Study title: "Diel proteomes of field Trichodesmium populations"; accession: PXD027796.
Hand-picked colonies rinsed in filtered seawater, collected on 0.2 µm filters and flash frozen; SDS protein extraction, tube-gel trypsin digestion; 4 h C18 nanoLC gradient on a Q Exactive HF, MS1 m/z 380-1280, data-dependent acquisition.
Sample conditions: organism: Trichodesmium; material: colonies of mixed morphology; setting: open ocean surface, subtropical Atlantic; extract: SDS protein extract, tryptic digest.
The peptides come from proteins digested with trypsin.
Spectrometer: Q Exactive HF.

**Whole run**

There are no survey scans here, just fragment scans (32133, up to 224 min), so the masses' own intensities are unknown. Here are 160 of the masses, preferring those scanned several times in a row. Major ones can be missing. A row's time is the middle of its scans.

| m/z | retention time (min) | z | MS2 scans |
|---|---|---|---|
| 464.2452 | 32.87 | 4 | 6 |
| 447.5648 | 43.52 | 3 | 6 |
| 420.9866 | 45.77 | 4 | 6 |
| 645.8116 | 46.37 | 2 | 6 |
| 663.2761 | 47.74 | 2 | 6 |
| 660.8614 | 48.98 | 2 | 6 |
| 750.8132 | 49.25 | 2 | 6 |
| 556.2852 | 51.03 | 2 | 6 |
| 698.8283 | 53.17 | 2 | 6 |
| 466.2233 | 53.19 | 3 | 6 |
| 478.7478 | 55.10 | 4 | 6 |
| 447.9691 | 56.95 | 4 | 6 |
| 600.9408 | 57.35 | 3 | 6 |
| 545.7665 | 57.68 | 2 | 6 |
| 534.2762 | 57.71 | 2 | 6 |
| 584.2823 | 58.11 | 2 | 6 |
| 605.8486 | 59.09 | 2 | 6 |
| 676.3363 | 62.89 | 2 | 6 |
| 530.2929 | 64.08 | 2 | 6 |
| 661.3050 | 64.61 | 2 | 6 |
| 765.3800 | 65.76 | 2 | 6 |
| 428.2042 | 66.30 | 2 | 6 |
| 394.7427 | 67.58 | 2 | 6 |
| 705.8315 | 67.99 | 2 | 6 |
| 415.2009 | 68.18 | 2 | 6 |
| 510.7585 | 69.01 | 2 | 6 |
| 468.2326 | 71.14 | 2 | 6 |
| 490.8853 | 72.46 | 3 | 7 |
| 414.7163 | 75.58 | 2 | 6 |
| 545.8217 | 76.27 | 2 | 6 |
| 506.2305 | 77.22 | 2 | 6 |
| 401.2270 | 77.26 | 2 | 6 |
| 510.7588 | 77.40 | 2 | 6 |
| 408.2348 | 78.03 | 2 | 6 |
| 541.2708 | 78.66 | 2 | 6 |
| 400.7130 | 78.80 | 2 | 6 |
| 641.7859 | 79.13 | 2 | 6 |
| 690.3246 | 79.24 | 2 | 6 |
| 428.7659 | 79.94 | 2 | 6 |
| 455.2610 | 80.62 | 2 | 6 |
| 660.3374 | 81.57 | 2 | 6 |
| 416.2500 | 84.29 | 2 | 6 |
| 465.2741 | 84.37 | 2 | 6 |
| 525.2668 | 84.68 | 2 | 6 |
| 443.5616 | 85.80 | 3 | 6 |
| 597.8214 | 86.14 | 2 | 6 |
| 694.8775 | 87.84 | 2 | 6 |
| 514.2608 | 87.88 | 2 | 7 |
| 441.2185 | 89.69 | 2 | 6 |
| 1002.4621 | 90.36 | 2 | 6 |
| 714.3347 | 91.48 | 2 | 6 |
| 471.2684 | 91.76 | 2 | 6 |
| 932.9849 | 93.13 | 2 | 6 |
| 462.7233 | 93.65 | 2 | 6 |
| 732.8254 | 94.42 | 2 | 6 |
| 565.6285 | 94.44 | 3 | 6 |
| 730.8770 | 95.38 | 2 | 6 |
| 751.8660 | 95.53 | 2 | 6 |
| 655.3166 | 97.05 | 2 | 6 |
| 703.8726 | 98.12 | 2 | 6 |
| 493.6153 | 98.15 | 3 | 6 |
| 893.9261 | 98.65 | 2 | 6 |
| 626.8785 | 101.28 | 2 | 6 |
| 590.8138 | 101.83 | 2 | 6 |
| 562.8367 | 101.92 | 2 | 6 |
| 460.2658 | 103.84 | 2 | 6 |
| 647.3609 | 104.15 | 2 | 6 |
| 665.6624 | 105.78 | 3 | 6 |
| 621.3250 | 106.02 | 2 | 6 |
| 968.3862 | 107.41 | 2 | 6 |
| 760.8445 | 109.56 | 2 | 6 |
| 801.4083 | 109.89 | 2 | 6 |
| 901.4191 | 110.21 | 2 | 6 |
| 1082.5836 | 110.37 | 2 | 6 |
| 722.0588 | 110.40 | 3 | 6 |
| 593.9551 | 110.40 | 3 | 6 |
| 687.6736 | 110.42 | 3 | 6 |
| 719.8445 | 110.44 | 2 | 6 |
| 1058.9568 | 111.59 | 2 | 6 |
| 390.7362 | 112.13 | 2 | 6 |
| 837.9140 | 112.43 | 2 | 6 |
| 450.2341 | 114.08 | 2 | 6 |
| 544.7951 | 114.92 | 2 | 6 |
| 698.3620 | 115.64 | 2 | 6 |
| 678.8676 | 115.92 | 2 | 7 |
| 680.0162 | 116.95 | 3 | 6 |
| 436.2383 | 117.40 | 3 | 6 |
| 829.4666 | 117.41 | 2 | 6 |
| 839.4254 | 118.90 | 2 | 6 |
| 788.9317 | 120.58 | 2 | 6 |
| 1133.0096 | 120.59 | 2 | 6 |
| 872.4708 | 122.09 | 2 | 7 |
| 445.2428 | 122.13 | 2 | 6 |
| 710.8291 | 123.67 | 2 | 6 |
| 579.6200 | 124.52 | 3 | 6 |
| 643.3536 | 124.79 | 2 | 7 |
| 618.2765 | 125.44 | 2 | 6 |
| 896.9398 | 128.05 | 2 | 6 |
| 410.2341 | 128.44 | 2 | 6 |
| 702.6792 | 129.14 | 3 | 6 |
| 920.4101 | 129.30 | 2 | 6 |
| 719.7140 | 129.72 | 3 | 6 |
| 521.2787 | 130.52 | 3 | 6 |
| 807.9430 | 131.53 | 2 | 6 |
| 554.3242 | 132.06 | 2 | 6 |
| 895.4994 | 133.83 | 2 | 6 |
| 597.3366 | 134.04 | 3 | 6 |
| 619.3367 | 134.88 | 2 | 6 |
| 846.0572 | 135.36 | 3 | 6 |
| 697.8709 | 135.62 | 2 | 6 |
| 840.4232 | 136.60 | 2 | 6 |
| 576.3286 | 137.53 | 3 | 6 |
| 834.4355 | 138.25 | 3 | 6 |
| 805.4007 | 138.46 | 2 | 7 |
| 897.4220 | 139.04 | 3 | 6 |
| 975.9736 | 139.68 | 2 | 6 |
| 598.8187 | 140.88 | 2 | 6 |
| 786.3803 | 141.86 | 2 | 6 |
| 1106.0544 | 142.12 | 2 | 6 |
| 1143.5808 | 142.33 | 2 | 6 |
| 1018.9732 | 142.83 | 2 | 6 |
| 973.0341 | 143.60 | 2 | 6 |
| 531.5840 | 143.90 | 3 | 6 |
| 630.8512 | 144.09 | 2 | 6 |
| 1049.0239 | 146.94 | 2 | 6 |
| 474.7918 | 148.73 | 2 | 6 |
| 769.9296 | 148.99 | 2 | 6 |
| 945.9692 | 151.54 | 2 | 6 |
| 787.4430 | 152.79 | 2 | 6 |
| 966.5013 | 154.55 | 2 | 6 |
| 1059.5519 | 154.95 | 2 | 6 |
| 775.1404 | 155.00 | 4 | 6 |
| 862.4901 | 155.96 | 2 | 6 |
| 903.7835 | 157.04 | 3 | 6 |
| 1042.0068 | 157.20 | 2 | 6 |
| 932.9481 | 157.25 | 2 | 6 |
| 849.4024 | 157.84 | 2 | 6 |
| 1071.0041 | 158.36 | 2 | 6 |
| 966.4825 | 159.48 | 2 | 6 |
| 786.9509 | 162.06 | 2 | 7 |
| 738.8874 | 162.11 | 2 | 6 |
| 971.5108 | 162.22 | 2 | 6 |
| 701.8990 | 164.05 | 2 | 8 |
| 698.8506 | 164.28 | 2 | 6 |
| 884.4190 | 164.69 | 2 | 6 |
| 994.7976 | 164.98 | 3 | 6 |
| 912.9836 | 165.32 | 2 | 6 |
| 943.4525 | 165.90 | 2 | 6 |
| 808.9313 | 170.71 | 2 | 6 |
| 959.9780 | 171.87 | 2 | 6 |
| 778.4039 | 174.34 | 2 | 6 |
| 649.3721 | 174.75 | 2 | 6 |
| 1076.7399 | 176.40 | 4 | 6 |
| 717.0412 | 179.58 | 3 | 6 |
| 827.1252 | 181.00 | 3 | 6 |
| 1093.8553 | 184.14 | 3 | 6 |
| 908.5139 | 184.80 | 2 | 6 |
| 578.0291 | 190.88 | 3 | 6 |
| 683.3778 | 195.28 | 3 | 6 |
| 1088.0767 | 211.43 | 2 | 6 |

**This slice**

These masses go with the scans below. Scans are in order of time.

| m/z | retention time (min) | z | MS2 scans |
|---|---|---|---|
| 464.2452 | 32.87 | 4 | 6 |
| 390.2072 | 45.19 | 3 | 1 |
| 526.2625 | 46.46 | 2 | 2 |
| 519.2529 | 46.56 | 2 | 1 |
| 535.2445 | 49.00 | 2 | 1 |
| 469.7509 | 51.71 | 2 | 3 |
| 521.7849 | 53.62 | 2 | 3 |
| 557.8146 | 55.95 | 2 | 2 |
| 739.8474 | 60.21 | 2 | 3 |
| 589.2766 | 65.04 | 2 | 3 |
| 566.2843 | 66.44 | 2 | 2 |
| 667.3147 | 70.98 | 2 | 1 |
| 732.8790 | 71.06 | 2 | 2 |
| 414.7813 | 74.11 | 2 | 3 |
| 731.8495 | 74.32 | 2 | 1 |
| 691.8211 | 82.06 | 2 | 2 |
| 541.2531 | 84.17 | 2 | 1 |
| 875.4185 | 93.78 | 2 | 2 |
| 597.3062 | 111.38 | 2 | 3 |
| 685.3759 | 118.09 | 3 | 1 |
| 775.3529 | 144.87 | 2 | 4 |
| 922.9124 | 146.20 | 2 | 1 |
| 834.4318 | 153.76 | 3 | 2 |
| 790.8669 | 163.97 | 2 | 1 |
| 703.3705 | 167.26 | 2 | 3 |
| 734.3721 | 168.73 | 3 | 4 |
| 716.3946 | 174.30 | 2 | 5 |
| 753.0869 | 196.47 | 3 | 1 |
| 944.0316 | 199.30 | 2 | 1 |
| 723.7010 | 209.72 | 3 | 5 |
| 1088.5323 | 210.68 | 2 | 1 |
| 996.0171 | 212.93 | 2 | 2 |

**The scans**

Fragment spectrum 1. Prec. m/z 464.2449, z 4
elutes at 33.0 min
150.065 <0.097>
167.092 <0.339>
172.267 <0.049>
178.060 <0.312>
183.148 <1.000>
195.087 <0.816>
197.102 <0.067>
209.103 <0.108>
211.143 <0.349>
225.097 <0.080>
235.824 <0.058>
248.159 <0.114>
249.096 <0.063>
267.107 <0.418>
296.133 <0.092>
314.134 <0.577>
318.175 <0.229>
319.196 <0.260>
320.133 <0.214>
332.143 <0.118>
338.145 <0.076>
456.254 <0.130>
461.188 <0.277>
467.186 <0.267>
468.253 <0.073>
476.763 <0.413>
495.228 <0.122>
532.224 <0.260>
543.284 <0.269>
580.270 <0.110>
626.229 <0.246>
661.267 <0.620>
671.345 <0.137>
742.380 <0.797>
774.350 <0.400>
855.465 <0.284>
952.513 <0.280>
Peak annotations:
183.148	internal-PL-CO
195.087	b2+
742.380	y7+
661.267	b6+
314.134	b3-H2O+
267.107	internal-HE
476.763	y9++
774.350	b7+
211.143	internal-PL
167.092	a2+
855.465	y8+
952.513	y9+
461.188	b4+
543.284	y5+
467.186	internal-HEAE
532.224	b5+
319.196	y3+
318.175	y9+++
320.133	internal-HEA-H2O
671.345	y6+
456.254	y4+
332.143	b3+
248.159	y2+
209.103	internal-HA
296.133	internal-SHA
225.097	internal-SH
338.145	internal-HEA
468.253	y9-NH3++
197.102	internal-SH-CO
249.096	internal-HE-H2O
Peptide candidates:
1) GHHEAEIKPLAQSHATK - 50%
2) GHHEAELKPLAQSHATK - 50%
The sequence fits with Ile and with Leu.

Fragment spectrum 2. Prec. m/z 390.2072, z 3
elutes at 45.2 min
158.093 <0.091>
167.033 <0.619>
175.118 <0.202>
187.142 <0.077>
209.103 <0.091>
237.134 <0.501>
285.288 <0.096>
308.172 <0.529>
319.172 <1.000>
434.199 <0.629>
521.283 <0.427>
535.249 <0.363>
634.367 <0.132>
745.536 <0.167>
Peak annotations:
319.172	y3+
434.199	y4+
308.172	b3+
237.134	b2+
521.283	b5+
535.249	y5+
175.118	y1+
634.367	b6+
158.093	y1-NH3+
209.103	internal-HA
Peptide candidates:
1) VHAVNITDGSR - 99%

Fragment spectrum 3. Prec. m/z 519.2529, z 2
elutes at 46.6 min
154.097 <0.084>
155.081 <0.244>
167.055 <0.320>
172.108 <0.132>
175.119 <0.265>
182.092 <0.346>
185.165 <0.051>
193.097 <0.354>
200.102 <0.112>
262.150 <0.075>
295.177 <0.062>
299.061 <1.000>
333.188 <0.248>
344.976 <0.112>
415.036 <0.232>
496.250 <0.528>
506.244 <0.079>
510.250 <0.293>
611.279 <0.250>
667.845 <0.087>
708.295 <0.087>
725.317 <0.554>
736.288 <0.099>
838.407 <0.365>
Peak annotations:
725.317	y6+
496.250	y4+
838.407	y7+
182.092	b2-H2O+
510.250	p-H2O++
175.119	y1+
611.279	y5+
333.188	y3+
172.108	a2+
200.102	b2+
708.295	y6-NH3+
262.150	y2+
295.177	b3-H2O+
Peptide candidates:
1) QAINDYASR - 99%

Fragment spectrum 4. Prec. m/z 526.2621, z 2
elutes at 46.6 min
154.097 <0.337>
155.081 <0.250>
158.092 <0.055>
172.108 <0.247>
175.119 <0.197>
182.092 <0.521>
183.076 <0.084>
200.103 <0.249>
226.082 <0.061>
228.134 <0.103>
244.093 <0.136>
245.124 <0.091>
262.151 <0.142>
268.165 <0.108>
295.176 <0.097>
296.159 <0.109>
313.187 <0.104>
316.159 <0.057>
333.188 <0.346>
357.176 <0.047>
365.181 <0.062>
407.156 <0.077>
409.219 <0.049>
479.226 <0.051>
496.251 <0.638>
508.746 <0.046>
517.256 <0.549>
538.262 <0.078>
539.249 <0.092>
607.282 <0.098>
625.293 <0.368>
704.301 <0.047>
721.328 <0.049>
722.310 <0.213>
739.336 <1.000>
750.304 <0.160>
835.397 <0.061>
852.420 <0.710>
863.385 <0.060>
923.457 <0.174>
Peak annotations: no assignments
Peptide candidates: no peptide assigned

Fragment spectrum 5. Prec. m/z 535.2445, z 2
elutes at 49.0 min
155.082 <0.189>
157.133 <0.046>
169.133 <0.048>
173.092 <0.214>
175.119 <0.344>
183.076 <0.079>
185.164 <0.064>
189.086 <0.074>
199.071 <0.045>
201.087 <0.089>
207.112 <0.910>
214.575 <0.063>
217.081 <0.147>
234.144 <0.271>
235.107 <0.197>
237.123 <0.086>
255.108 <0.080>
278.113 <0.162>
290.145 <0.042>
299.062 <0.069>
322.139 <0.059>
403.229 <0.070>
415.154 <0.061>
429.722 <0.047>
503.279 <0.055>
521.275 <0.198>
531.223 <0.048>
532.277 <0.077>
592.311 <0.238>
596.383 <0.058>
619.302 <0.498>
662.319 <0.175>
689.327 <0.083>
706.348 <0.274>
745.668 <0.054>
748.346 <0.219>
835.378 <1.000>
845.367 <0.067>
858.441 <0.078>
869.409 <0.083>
Peak annotations:
835.378	y7+
207.112	a2+
619.302	y5+
175.119	y1+
748.346	y6+
235.107	b2+
217.081	internal-SE
532.277	y4+
189.086	internal-SE-CO
403.229	y3+
322.139	b3+
199.071	internal-SE-H2O
290.145	y2+
Peptide candidates:
1) AYSESEIDR - 99%

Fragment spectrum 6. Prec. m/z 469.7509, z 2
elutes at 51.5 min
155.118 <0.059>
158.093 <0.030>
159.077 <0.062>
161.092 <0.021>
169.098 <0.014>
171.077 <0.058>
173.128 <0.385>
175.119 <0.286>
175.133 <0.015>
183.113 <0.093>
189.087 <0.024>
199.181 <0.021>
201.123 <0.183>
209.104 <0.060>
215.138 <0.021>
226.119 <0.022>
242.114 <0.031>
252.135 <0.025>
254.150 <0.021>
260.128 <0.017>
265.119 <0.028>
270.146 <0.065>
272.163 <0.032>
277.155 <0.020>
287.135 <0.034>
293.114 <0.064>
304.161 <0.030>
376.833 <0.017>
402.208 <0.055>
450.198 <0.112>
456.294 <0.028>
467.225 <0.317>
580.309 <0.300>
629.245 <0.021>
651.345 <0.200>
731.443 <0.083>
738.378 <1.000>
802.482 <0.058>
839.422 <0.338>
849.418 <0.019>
Peak annotations:
738.378	y6+
173.128	a2+
839.422	y7+
467.225	y3+
580.309	y4+
175.119	y1+
651.345	y5+
201.123	b2+
450.198	y3-NH3+
183.113	b2-H2O+
270.146	b3-H2O+
293.114	internal-YE
159.077	internal-SA
171.077	internal-TS-H2O
287.135	y2-NH3+
272.163	internal-SAI
158.093	y1-NH3+
304.161	y2+
265.119	internal-YE-CO
189.087	internal-TS
254.150	internal-SAI-H2O
161.092	internal-TS-CO
277.155	internal-IY
Peptide candidates:
1) VTSAIYER - 99%

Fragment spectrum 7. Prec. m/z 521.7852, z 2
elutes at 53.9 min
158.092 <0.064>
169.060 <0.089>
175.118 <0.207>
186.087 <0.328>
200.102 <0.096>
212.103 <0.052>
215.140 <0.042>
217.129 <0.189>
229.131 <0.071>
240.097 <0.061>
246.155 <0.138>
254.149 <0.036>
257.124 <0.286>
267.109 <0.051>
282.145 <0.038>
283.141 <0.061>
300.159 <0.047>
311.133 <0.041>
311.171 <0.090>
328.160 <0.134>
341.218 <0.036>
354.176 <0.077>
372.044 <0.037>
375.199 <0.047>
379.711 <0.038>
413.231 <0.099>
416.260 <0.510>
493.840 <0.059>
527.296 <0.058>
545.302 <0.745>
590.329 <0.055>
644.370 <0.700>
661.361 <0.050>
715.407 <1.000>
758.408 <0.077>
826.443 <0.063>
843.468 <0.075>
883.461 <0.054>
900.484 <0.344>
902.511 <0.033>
Peak annotations:
715.407	y7+
545.302	y5+
644.370	y6+
416.260	y4+
900.484	y9+
186.087	internal-GQ
257.124	internal-AGQ
175.118	y1+
246.155	y2+
328.160	b4+
413.231	y8-H2O++
200.102	b3+
843.468	y8+
229.131	y2-NH3+
158.092	y1-NH3+
826.443	y8-NH3+
527.296	y5-H2O+
883.461	y9-NH3+
311.133	b4-NH3+
Peptide candidates:
1) AAGQAVEGIAR - 99%

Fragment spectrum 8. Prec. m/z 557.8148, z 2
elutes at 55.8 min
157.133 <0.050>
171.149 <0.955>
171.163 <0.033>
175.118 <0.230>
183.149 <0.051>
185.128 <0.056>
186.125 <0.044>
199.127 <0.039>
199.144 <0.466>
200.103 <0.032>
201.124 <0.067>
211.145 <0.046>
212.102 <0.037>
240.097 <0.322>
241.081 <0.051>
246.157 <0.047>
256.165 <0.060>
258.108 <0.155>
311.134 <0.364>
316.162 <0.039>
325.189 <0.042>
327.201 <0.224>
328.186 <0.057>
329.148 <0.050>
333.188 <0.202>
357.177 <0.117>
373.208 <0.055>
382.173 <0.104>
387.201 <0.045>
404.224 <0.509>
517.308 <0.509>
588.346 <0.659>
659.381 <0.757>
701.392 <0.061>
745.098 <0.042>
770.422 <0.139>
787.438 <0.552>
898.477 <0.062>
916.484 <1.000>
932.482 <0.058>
Peak annotations:
916.484	y9+
171.149	a2+
659.381	y7+
588.346	y6+
787.438	y8+
404.224	y4+
517.308	y5+
199.144	b2+
240.097	internal-EQ-H2O
175.118	y1+
327.201	internal-AAIA
333.188	y3+
258.108	internal-EQ
770.422	y8-NH3+
357.177	internal-VEQ
898.477	y9-H2O+
256.165	internal-AAI
328.186	b3+
185.128	internal-AI
157.133	internal-AI-CO
246.157	y2+
387.201	y4-NH3+
316.162	y3-NH3+
200.103	internal-QA
Peptide candidates:
1) VVEQAAIASAR - 99%

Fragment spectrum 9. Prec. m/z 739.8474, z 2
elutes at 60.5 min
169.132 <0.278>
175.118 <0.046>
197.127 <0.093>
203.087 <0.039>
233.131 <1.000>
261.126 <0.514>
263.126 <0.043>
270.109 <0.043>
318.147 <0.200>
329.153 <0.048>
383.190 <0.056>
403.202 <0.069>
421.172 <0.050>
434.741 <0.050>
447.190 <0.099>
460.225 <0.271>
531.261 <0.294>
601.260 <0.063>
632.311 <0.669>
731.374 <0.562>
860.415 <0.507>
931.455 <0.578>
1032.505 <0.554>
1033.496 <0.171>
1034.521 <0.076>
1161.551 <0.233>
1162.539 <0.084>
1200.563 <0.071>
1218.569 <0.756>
Peak annotations:
233.131	a2+
1218.569	y14+
632.311	y8+
931.455	y11+
731.374	y9+
1032.505	y12+
261.126	b2+
860.415	y10+
531.261	y7+
460.225	y6+
1161.551	y13+
318.147	b3+
447.190	b4+
197.127	b2-CH4SO+
1200.563	y14-H2O+
403.202	y5+
601.260	b6-H2O+
383.190	b4-CH4SO+
329.153	y4-NH3+
175.118	y1+
Peptide candidates:
1) M[+15.9949]LGETAEVTAGGGGGR - 99%

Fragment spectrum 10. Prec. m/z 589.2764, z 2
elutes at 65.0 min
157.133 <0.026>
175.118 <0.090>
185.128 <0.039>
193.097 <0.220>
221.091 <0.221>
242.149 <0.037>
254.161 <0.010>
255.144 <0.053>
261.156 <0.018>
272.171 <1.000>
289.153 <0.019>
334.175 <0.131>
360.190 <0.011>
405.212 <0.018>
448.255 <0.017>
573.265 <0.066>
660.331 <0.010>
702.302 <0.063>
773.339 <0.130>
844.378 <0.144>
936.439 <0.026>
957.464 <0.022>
Peak annotations:
272.171	y2+
221.091	b2+
193.097	a2+
844.378	y8+
334.175	b3+
773.339	y7+
175.118	y1+
573.265	y5+
702.302	y6+
255.144	y2-NH3+
185.128	internal-LA
157.133	internal-LA-CO
957.464	y9+
405.212	b4+
254.161	y2-H2O+
Peptide candidates:
1) GYLAAEGEDPR - 99%

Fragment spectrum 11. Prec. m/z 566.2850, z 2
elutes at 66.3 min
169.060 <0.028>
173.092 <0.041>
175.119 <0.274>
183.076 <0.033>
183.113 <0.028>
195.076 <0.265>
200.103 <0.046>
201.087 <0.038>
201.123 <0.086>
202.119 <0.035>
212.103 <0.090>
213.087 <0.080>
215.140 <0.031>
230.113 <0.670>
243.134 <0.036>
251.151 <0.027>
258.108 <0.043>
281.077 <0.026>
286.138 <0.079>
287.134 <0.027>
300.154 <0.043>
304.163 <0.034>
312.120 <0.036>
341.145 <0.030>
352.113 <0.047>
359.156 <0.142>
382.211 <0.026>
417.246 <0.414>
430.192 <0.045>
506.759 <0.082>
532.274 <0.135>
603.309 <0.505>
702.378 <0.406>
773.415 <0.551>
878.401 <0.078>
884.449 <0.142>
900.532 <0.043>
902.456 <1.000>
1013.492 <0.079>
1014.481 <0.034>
Peak annotations:
902.456	y8+
230.113	b2+
773.415	y7+
603.309	y5+
417.246	y3+
702.378	y6+
175.119	y1+
359.156	b3+
884.449	y8-H2O+
532.274	y4+
212.103	b2-H2O+
506.759	y9-H2O++
213.087	b2-NH3+
1013.492	y9-NH3+
286.138	internal-VAD
430.192	b4+
258.108	internal-QE
300.154	internal-EAV
173.092	internal-EA-CO
201.087	internal-EA
243.134	internal-LE
202.119	a2+
304.163	y2+
183.076	internal-EA-H2O
215.140	internal-LE-CO
341.145	b3-H2O+
287.134	y2-NH3+
Peptide candidates:
1) TQEAVADLER - 99%

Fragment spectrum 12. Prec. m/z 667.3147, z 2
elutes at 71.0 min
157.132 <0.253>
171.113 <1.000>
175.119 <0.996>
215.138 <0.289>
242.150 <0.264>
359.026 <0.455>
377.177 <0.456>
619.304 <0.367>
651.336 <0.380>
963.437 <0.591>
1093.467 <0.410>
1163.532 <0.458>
Peak annotations:
171.113	b2+
175.119	y1+
963.437	y8+
377.177	y3+
619.304	y5+
242.150	b3+
Peptide candidates:
1) GIAETDQLESDR - 99%

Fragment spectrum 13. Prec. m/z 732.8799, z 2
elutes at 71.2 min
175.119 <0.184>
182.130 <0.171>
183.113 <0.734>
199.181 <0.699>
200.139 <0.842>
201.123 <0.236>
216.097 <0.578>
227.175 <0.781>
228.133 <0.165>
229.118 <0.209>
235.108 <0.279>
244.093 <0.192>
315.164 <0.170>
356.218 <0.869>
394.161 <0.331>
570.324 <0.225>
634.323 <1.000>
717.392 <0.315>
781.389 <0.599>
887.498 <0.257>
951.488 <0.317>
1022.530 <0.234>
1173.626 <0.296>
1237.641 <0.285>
Peak annotations:
634.323	y5+
200.139	a2+
781.389	y6+
951.488	y8+
717.392	y6-CH4SO+
1173.626	y11-CH4SO+
1237.641	y11+
887.498	y8-CH4SO+
1022.530	y9+
570.324	y5-CH4SO+
315.164	b3+
228.133	b2+
Peptide candidates:
1) QVSQAGIFPDM[+15.9949]KK - 70%
2) other - 30%

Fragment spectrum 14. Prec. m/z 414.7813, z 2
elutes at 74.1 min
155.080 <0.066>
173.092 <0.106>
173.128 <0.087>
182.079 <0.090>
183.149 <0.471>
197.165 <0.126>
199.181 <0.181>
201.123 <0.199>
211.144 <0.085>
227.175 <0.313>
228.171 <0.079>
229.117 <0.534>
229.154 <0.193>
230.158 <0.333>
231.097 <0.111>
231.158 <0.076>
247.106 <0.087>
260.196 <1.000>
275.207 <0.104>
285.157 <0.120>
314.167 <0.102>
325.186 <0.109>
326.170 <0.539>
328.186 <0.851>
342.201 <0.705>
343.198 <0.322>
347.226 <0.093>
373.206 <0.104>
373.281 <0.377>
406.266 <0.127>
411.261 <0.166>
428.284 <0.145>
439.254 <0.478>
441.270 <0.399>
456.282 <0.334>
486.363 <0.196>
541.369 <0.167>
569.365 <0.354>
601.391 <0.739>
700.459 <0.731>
Peak annotations:
260.196	y2+
328.186	internal-VDL
601.391	y5+
700.459	y6+
342.201	internal-DLL
326.170	b3-NH3+
229.117	internal-DL
439.254	b4-NH3+
441.270	internal-VDLL
373.281	y3+
569.365	b5+
456.282	b4+
343.198	b3+
227.175	internal-LL
201.123	internal-DL-CO
486.363	y4+
199.181	internal-LL-CO
541.369	a5+
428.284	a4+
406.266	p-NH3++
325.186	b3-H2O+
211.144	b2-NH3+
228.171	b2+
Peptide candidates:
1) KVDLLLK - 65%
2) VKDIILK - 35%
More than one peptide fits the precursor and some of the fragments.

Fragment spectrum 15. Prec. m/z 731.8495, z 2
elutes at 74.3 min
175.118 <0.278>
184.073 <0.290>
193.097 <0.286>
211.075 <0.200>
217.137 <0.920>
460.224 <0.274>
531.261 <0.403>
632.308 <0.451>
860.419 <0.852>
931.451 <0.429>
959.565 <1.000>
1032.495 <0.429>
Relative to scan 9, the neutral mass is about 16.00 Da lighter. Shared peaks include that scan's y1+, y6+, y7+, y8+, y10+, y11+ and y12+.
Peak annotations:
217.137	a2+
860.419	y10+
632.308	y8+
1032.495	y12+
931.451	y11+
531.261	y7+
175.118	y1+
460.224	y6+
Peptide candidates:
1) MLGETAEVTAGGGGGR - 90%

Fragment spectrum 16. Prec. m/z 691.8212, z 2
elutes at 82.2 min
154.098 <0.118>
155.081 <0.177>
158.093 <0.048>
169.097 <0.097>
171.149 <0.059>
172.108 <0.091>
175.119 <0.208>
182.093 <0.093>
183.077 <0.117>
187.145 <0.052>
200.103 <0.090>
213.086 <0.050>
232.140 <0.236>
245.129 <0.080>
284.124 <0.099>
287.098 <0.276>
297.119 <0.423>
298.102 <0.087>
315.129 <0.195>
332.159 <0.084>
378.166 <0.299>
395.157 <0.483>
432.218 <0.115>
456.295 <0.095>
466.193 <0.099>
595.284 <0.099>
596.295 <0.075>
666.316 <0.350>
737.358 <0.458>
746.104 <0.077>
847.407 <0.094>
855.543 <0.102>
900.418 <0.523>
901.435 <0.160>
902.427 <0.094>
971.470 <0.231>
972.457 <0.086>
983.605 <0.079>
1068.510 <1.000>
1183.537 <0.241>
Peak annotations:
1068.510	y10+
900.418	y8+
395.157	b4-NH3+
737.358	y7+
297.119	b3-H2O+
666.316	y6+
1183.537	y11+
232.140	y2+
971.470	y9+
175.119	y1+
315.129	b3+
183.077	b2-NH3+
432.218	y4+
595.284	y5+
284.124	internal-ADP
466.193	b5-NH3+
169.097	internal-PA
182.093	b2-H2O+
172.108	a2+
200.103	b2+
298.102	b3-NH3+
332.159	internal-PAY
213.086	internal-DP
158.093	y1-NH3+
Peptide candidates:
1) QADPAYAAYAEGR - 99%

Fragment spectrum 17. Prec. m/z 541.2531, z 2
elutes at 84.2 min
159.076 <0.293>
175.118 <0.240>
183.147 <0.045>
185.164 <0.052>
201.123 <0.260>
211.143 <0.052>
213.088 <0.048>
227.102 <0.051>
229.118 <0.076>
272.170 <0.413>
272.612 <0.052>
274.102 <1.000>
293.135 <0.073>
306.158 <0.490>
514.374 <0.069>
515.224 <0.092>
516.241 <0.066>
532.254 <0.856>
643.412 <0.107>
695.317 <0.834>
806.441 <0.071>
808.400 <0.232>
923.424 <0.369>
Peak annotations:
274.102	b3+
532.254	y4+
695.317	y5+
306.158	y2+
923.424	y7+
159.076	b2+
201.123	internal-DI-CO
175.118	y1+
808.400	y6+
515.224	y4-NH3+
229.118	internal-DI
227.102	internal-PE
Peptide candidates:
1) SADIYPEMR - 99%

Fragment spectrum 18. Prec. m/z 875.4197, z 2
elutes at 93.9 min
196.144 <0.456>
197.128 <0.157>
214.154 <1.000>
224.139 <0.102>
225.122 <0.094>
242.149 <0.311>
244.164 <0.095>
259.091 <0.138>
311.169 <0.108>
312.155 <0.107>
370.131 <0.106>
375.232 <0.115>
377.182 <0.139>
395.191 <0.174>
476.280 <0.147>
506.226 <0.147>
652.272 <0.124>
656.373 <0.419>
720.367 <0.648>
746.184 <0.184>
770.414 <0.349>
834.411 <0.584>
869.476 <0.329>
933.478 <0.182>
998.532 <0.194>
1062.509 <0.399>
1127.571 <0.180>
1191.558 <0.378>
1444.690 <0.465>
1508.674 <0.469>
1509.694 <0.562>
Peak annotations: no assignments
Peptide candidates: none found

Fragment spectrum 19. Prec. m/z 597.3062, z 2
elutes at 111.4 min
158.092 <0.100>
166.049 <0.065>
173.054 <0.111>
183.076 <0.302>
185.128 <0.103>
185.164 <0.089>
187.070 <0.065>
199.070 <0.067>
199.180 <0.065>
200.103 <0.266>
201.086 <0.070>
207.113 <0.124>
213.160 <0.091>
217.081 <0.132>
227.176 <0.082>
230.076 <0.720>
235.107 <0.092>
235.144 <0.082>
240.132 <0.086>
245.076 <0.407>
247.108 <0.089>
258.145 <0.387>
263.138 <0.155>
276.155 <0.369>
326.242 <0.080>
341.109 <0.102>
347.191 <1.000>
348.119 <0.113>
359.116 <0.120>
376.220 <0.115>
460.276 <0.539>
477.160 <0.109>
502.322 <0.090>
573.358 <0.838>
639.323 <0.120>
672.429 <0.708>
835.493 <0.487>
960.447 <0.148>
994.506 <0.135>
Peak annotations:
347.191	y3+
573.358	y5+
230.076	b3+
672.429	y6+
460.276	y4+
835.493	y7+
245.076	internal-DE
258.145	y2-H2O+
276.155	y2+
183.076	internal-AE-H2O
263.138	internal-YV
217.081	internal-DE-CO
359.116	b4+
376.220	internal-YVL
173.054	internal-GD
185.128	internal-LA
341.109	b4-H2O+
213.160	internal-VL
185.164	internal-VL-CO
235.144	internal-YV-CO
227.176	internal-LL
326.242	internal-VLL
201.086	internal-AE
199.180	internal-LL-CO
Peptide candidates:
1) GGDEYVLLAEK - 99%

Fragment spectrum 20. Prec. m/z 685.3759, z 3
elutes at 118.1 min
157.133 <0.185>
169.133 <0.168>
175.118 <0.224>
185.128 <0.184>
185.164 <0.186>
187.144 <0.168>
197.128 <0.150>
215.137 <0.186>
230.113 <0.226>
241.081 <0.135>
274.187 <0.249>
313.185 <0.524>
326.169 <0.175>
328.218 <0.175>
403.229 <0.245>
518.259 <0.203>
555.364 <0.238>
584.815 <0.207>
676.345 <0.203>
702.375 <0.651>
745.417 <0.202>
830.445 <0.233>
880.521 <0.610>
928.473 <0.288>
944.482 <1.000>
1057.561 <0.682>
Peak annotations:
944.482	y8+
1057.561	y9+
702.375	y6+
313.185	internal-IAQ
274.187	y2+
403.229	y3+
230.113	b2+
175.118	y1+
518.259	y4+
215.137	internal-TL
157.133	internal-IA-CO
185.128	internal-IA
326.169	b3-NH3+
187.144	internal-TL-CO
197.128	internal-TL-H2O
Peptide candidates:
1) QTLE[+14.0157]GK[+14.0157]IAQLNQAIDEVR - 80%
2) other - 20%

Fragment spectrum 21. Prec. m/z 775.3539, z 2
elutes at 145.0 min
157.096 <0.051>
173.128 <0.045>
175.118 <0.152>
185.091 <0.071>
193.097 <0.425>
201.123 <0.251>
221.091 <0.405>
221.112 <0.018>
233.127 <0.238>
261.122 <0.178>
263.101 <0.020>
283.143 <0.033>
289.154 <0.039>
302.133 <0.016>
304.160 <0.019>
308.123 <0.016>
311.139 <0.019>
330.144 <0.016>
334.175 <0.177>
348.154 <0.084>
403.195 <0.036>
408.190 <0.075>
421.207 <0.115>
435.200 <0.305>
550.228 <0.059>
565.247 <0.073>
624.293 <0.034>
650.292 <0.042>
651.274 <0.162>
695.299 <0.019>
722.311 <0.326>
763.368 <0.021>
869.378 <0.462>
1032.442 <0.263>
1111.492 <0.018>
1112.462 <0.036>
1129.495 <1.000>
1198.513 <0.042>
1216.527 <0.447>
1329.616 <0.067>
Peak annotations:
1129.495	y9+
869.378	y7+
1216.527	y10+
193.097	a2+
221.091	b2+
722.311	y6+
435.200	y3+
1032.442	y8+
201.123	internal-IS
233.127	internal-PY-CO
261.122	internal-PY
334.175	b3+
651.274	y5+
175.118	y1+
421.207	b4+
348.154	internal-SPY
408.190	internal-PYF
565.247	y9++
185.091	internal-SP
1329.616	y11+
550.228	y4+
157.096	internal-SP-CO
173.128	internal-IS-CO
1198.513	y10-H2O+
403.195	b4-H2O+
1112.462	y9-NH3+
283.143	internal-YF-CO
695.299	internal-PYFATD
304.160	y2+
311.139	internal-YF
1111.492	y9-H2O+
330.144	internal-SPY-H2O
Peptide candidates:
1) GYISPYFATDMER - 99%

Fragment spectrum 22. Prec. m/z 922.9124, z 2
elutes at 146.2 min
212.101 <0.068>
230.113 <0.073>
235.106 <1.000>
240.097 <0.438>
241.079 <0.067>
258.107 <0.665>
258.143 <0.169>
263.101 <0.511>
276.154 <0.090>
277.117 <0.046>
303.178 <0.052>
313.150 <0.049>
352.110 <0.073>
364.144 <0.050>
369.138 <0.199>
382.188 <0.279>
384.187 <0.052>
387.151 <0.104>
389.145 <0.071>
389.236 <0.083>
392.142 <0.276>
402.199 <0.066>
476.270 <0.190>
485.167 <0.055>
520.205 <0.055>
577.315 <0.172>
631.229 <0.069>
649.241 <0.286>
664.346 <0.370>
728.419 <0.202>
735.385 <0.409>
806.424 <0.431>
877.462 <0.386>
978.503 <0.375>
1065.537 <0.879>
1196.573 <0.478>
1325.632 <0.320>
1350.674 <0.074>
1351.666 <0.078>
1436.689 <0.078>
Peak annotations:
235.106	a2+
258.107	internal-EQ
263.101	b2+
1196.573	y12+
240.097	internal-EQ-H2O
806.424	y8+
735.385	y7+
877.462	y9+
978.503	y10+
664.346	y6+
1325.632	y13+
649.241	b5+
392.142	b3+
369.138	internal-EQE-H2O
476.270	y4+
577.315	y5+
258.143	y2-H2O+
387.151	internal-EQE
276.154	y2+
389.236	y3+
230.113	internal-AAS
631.229	b5-H2O+
212.101	internal-AAS-H2O
520.205	b4+
364.144	a3+
277.117	internal-FE
Peptide candidates:
1) DFEQEM[+15.9949]ATAAASTSLEK - 99%

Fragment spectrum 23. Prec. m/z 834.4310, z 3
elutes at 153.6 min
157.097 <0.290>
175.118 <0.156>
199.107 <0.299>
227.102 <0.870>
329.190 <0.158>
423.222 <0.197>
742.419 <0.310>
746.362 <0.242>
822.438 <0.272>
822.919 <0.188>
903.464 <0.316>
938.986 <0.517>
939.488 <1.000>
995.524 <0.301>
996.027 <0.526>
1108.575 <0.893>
Peak annotations:
939.488	y17++ isotope
1108.575	y20++
227.102	internal-EP
996.027	y18++ isotope
938.986	y17++
903.464	y16++
742.419	y7+
995.524	y18++
199.107	internal-EP-CO
157.097	b2+
329.190	y3+
175.118	y1+
Peptide candidates:
1) GVEPEIAYGRPDAYQLTQALGPR - 90%

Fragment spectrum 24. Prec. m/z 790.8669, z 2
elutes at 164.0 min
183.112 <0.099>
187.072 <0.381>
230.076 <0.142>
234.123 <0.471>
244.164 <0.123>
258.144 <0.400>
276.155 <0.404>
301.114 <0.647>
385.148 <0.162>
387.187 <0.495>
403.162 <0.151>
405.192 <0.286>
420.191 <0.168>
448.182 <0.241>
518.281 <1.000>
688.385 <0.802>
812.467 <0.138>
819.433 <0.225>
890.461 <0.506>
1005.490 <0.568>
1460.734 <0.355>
Peak annotations:
518.281	y4+
688.385	y6+
301.114	b3+
1005.490	y9+
890.461	y8+
387.187	y3-H2O+
276.155	y2+
258.144	y2-H2O+
187.072	b2+
405.192	y3+
448.182	b4+
819.433	y7+
230.076	internal-DN
Peptide candidates:
1) ADNFQDAMGILEEK - 99%

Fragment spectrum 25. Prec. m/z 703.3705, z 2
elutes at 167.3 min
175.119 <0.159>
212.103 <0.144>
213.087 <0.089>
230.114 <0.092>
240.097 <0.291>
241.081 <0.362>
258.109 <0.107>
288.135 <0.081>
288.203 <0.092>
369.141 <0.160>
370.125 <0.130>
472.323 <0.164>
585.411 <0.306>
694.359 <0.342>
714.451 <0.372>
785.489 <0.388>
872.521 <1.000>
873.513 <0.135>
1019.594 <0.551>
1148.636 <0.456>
Peak annotations:
872.521	y8+
1019.594	y9+
1148.636	y10+
785.489	y7+
714.451	y6+
241.081	b2-NH3+
694.359	p-H2O++
585.411	y5+
240.097	b2-H2O+
472.323	y4+
369.141	b3-H2O+
175.119	y1+
370.125	b3-NH3+
258.109	b2+
288.203	y2+
230.114	a2+
Peptide candidates:
1) QEEFSAELAILR - 99%

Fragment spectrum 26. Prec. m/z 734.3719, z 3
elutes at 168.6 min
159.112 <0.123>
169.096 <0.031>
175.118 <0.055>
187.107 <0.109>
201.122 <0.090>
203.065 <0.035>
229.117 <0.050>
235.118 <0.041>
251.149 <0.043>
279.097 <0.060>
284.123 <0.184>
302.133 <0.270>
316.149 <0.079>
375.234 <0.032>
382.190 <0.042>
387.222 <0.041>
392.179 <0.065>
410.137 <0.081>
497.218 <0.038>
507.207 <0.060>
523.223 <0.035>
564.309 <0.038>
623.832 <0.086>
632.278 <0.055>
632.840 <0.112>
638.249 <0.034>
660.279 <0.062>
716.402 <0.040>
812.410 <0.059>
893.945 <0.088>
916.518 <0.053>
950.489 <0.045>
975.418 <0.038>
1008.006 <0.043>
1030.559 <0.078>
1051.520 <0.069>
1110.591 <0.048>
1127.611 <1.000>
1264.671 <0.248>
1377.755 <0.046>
Peak annotations:
1127.611	y10+
302.133	b3+
1264.671	y11+
284.123	b3-H2O+
159.112	a2+
632.840	y11++
187.107	b2+
201.122	internal-SL
893.945	y15++
623.832	y11-H2O++
410.137	internal-YDM
316.149	internal-SDL
1030.559	y9+
1051.520	y18++
392.179	internal-DLY
507.207	internal-DLYD
279.097	internal-YD
812.410	y14++
175.118	y1+
916.518	y8+
229.117	internal-DL
1110.591	y10-NH3+
1377.755	y12+
950.489	y16++
1008.006	y17++
251.149	internal-IH
382.190	internal-MIH
235.118	internal-HP
716.402	y6+
497.218	internal-DMIH
564.309	y10++
203.065	internal-SD
523.223	internal-LYDM
375.234	y3+
169.096	b2-H2O+
Peptide candidates:
1) VSDLYDMIHPNSLNNLTVR - 99%

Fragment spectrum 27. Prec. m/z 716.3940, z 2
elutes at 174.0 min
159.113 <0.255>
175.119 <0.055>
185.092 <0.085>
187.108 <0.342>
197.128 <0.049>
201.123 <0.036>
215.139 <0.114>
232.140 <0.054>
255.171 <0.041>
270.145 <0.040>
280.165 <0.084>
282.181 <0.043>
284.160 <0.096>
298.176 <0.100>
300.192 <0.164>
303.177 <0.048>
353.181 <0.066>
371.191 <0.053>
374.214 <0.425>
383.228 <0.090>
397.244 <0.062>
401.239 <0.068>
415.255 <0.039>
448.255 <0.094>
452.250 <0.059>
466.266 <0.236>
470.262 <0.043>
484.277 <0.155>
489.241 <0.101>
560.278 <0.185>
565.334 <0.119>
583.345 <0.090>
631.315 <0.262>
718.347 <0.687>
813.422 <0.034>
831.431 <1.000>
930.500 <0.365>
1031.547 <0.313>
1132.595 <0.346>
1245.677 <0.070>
Peak annotations:
831.431	y9+
718.347	y8+
374.214	y4+
930.500	y10+
1132.595	y12+
187.108	b2+
1031.547	y11+
631.315	y7+
159.113	a2+
560.278	y6+
300.192	b3+
484.277	b5-H2O+
215.139	internal-IT
489.241	y5+
583.345	b6-H2O+
383.228	b4-H2O+
1245.677	y13+
401.239	b4+
175.119	y1+
232.140	y2+
197.128	internal-IT-H2O
303.177	y3+
282.181	b3-H2O+
415.255	internal-VITT
201.123	internal-TV
813.422	y9-H2O+
Peptide candidates:
1) SVITTVISAADAAGR - 90%
2) SVITTVVTAADAAGR - 10%
More than one peptide fits the precursor and some of the fragments.

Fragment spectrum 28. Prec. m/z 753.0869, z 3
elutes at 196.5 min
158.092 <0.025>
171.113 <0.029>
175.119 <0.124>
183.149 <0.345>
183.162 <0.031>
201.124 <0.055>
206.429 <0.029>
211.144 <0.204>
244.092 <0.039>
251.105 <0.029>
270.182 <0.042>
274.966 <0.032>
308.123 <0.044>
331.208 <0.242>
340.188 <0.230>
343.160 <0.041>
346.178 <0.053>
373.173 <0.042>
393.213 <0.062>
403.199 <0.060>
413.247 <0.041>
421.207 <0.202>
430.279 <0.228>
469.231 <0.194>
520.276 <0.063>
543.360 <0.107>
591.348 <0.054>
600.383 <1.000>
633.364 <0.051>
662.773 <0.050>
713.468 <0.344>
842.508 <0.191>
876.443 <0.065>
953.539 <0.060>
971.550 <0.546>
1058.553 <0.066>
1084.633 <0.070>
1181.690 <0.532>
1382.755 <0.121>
Peak annotations:
600.383	y6+
971.550	y9+
1181.690	y11+
183.149	internal-PI-CO
713.468	y7+
331.208	y3+
340.188	internal-PIE
430.279	y4+
211.144	internal-PI
421.207	b4+
469.231	internal-PIEE
842.508	y8+
175.119	y1+
543.360	y5+
1084.633	y10+
1058.553	b11-H2O+
876.443	b9+
393.213	a4+
403.199	b4-H2O+
953.539	y9-H2O+
201.124	b2+
591.348	y11++
346.178	b3-H2O+
633.364	b6+
373.173	internal-GDVT
270.182	internal-GIV
343.160	internal-VAGD
413.247	y4-NH3+
244.092	internal-AGD
171.113	internal-GI
158.092	y1-NH3+
Peptide candidates:
1) VTYGIVAGDVTPIEEIGLVGVR - 98%

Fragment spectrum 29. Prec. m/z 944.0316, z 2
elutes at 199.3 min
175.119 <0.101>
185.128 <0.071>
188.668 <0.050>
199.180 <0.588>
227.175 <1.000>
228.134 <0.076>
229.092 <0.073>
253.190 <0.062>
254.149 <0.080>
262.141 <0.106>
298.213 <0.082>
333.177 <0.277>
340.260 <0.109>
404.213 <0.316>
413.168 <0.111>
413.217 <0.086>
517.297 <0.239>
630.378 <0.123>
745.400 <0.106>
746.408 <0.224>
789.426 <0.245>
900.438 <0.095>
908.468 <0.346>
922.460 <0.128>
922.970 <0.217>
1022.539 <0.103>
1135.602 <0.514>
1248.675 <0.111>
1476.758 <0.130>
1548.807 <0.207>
Peak annotations:
227.175	b2+
199.180	a2+
1135.602	y10+
908.468	y8+
404.213	y4+
333.177	y3+
517.297	y5+
1476.758	y13+
630.378	y6+
1248.675	y11+
340.260	b3+
745.400	y7+
262.141	y2+
298.213	internal-ILA
228.134	internal-NL
229.092	internal-NN
185.128	internal-LA
Peptide candidates:
1) IILANNLNIYDILAADK - 99%

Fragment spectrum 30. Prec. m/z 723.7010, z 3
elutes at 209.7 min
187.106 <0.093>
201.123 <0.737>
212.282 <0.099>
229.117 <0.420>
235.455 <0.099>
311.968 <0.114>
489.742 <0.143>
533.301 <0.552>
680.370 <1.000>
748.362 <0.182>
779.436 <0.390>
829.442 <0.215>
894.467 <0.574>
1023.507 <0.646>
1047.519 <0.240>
Peak annotations: no assignments
Peptide candidates: no reliable match

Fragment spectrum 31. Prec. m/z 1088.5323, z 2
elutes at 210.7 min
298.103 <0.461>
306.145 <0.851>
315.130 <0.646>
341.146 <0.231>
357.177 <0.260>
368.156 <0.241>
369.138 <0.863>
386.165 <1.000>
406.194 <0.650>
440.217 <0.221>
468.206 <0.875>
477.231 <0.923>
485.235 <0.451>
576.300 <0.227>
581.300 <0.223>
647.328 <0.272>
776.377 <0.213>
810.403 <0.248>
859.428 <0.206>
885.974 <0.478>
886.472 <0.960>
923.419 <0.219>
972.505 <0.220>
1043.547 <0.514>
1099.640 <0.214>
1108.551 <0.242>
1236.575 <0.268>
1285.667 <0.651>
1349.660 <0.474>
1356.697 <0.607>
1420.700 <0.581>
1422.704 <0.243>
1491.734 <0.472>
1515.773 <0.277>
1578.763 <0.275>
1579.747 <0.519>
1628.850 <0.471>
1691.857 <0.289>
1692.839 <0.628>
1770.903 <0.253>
Peak annotations: no assignments
Peptide candidates: no reliable match

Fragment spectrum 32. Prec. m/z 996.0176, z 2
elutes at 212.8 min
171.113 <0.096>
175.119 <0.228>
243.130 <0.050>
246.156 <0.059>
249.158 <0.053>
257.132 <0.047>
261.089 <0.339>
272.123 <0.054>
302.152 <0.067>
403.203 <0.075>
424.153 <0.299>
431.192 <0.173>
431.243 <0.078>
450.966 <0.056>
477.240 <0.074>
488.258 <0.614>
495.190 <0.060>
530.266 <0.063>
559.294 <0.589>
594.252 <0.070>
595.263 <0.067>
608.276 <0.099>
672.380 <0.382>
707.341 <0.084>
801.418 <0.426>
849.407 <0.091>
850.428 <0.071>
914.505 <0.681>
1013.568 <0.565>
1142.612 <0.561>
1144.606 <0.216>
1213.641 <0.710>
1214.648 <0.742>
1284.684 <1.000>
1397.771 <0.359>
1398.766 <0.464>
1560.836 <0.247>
Peak annotations:
1284.684	y13+
1214.648	y12+ isotope
1213.641	y12+
914.505	y9+
488.258	y5+
559.294	y6+
1013.568	y10+
1142.612	y11+
1398.766	y14+ isotope
801.418	y8+
672.380	y7+
1397.771	y14+
261.089	internal-ME
424.153	internal-MEY
1560.836	y15+
175.119	y1+
431.192	b4+
171.113	b2+
849.407	b8+
707.341	b6+
403.203	a4+
594.252	b5+
302.152	b3+
246.156	y2+
272.123	internal-AAE
Peptide candidates:
1) AVMEYLAAEVLELAGNAAR - 99%

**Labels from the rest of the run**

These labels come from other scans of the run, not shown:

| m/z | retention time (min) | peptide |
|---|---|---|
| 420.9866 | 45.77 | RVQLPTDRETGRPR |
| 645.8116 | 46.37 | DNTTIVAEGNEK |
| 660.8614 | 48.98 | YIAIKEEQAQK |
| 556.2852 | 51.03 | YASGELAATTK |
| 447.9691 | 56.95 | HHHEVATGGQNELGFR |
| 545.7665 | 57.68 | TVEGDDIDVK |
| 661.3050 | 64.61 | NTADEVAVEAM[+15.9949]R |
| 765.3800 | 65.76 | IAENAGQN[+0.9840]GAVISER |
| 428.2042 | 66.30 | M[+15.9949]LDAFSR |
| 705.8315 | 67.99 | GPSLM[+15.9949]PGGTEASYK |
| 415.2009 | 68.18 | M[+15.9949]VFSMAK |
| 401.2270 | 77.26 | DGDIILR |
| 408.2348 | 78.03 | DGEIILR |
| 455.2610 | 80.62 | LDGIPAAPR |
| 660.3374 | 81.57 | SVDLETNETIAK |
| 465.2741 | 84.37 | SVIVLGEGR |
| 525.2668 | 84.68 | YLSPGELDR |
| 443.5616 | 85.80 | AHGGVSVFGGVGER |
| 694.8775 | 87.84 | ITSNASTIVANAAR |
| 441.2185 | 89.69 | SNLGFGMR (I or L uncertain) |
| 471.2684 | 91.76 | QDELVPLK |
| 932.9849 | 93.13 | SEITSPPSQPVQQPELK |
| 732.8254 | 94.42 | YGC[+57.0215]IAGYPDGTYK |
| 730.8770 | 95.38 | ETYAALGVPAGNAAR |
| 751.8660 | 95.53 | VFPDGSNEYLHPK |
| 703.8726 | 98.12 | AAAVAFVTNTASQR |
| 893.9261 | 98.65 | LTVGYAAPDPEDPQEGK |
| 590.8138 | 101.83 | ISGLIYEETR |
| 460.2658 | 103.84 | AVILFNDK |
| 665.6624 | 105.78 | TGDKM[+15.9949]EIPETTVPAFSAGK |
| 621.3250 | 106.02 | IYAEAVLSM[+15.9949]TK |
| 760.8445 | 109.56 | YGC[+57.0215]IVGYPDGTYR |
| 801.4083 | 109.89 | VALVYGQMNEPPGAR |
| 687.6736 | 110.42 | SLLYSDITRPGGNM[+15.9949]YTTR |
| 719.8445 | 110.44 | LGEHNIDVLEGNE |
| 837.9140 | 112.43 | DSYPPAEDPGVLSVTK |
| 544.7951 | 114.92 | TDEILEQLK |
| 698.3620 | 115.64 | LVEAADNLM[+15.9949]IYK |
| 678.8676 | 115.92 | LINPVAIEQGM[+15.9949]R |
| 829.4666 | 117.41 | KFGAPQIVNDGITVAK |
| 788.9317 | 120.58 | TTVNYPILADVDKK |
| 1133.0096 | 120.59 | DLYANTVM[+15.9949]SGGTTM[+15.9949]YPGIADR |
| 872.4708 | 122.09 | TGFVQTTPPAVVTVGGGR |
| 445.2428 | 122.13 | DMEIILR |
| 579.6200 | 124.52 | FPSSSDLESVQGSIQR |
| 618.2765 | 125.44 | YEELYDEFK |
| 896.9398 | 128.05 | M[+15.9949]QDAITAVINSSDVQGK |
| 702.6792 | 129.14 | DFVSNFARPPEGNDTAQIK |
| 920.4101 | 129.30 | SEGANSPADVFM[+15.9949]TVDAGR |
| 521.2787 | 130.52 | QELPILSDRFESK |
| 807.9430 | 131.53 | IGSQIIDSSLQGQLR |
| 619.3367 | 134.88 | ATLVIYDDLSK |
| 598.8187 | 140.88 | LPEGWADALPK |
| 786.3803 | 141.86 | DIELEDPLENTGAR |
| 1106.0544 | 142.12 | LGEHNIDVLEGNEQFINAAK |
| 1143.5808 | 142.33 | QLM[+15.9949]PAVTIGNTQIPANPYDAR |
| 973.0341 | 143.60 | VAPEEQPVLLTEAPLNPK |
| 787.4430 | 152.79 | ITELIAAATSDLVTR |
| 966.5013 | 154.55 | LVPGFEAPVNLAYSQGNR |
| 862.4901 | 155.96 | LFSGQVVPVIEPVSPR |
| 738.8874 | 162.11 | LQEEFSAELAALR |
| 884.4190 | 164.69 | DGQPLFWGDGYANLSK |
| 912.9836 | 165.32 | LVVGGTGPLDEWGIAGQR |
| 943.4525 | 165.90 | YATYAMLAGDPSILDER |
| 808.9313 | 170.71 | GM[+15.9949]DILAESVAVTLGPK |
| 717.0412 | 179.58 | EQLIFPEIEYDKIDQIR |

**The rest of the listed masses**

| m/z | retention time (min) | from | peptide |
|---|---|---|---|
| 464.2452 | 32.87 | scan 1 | GHHEAEIKPLAQSHATK (I or L uncertain) |
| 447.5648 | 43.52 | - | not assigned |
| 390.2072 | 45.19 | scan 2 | VHAVNITDGSR |
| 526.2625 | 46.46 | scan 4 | not assigned |
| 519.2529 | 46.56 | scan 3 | QAINDYASR |
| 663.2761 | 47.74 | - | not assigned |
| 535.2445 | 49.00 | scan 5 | AYSESEIDR |
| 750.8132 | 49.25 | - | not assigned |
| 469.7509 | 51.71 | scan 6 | VTSAIYER |
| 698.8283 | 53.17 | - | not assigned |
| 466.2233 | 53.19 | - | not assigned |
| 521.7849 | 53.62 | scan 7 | AAGQAVEGIAR |
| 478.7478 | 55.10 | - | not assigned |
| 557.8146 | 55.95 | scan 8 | VVEQAAIASAR |
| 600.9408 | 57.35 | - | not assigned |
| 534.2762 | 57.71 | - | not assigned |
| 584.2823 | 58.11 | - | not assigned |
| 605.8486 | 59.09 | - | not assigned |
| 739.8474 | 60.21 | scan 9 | M[+15.9949]LGETAEVTAGGGGGR |
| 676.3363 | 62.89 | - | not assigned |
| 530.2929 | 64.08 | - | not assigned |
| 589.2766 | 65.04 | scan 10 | GYLAAEGEDPR |
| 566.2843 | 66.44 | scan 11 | TQEAVADLER |
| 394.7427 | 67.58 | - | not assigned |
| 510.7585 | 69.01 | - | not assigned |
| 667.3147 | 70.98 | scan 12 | GIAETDQLESDR |
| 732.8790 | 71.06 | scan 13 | QVSQAGIFPDM[+15.9949]KK (uncertain) |
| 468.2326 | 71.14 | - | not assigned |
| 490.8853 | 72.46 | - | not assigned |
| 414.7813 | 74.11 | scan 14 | KVDLLLK (uncertain) |
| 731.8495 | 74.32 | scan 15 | MLGETAEVTAGGGGGR |
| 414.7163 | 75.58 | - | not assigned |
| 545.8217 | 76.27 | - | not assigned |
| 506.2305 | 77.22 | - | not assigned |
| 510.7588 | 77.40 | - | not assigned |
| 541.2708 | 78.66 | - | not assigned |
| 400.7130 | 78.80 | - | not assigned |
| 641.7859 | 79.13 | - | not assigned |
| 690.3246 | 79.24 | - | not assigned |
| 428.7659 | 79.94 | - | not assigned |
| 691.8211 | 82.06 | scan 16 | QADPAYAAYAEGR |
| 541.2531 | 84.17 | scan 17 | SADIYPEMR |
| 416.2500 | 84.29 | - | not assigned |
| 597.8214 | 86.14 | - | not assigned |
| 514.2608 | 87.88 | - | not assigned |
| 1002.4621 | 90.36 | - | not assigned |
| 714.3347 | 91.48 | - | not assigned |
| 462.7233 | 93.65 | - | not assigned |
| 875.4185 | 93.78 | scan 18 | not assigned |
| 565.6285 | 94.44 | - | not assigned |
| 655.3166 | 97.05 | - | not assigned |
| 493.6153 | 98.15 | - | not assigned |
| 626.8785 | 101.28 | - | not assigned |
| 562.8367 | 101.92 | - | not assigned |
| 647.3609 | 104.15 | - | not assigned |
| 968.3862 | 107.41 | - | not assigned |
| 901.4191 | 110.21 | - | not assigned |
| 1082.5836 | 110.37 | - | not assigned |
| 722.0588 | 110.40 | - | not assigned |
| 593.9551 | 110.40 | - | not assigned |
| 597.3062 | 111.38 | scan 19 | GGDEYVLLAEK |
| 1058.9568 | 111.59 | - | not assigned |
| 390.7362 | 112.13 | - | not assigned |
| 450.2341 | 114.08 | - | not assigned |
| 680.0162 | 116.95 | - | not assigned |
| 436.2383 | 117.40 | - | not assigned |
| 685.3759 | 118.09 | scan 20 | QTLE[+14.0157]GK[+14.0157]IAQLNQAIDEVR (uncertain) |
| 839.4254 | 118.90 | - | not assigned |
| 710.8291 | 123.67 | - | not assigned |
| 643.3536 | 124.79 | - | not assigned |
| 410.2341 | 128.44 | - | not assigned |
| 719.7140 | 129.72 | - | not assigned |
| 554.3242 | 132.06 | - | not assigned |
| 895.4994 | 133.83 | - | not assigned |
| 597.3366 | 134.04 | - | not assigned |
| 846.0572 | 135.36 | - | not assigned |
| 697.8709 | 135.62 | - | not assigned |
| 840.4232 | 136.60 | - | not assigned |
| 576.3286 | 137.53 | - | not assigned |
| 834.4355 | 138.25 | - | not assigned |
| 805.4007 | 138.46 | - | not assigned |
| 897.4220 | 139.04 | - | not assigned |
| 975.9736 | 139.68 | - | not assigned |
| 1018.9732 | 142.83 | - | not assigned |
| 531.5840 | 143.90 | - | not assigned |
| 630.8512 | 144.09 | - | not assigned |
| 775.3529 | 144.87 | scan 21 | GYISPYFATDMER |
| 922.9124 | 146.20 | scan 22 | DFEQEM[+15.9949]ATAAASTSLEK |
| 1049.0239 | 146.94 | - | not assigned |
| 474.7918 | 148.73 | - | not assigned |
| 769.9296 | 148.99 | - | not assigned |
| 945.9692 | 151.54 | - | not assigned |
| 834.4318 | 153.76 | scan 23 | GVEPEIAYGRPDAYQLTQALGPR |
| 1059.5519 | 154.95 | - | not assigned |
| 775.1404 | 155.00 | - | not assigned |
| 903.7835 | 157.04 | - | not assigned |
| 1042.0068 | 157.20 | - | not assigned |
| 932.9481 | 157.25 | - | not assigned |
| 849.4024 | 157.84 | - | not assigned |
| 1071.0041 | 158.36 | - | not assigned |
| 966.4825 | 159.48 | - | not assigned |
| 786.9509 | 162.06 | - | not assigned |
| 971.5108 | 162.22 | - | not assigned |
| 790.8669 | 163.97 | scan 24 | ADNFQDAMGILEEK |
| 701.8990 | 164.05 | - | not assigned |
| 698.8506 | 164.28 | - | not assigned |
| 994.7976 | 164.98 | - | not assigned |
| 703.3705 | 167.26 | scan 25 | QEEFSAELAILR |
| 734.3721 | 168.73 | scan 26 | VSDLYDMIHPNSLNNLTVR |
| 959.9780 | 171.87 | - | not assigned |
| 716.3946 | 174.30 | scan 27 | SVITTVISAADAAGR |
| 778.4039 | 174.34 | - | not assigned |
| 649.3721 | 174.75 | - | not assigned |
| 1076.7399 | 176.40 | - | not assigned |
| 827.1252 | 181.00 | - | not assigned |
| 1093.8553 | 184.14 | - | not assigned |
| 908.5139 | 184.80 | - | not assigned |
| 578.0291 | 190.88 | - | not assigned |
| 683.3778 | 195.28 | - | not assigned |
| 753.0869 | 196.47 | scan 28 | VTYGIVAGDVTPIEEIGLVGVR |
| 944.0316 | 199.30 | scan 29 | IILANNLNIYDILAADK |
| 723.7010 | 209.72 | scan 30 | not assigned |
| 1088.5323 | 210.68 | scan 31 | not assigned |
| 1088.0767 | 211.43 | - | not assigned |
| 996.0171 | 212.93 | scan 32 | AVMEYLAAEVLELAGNAAR |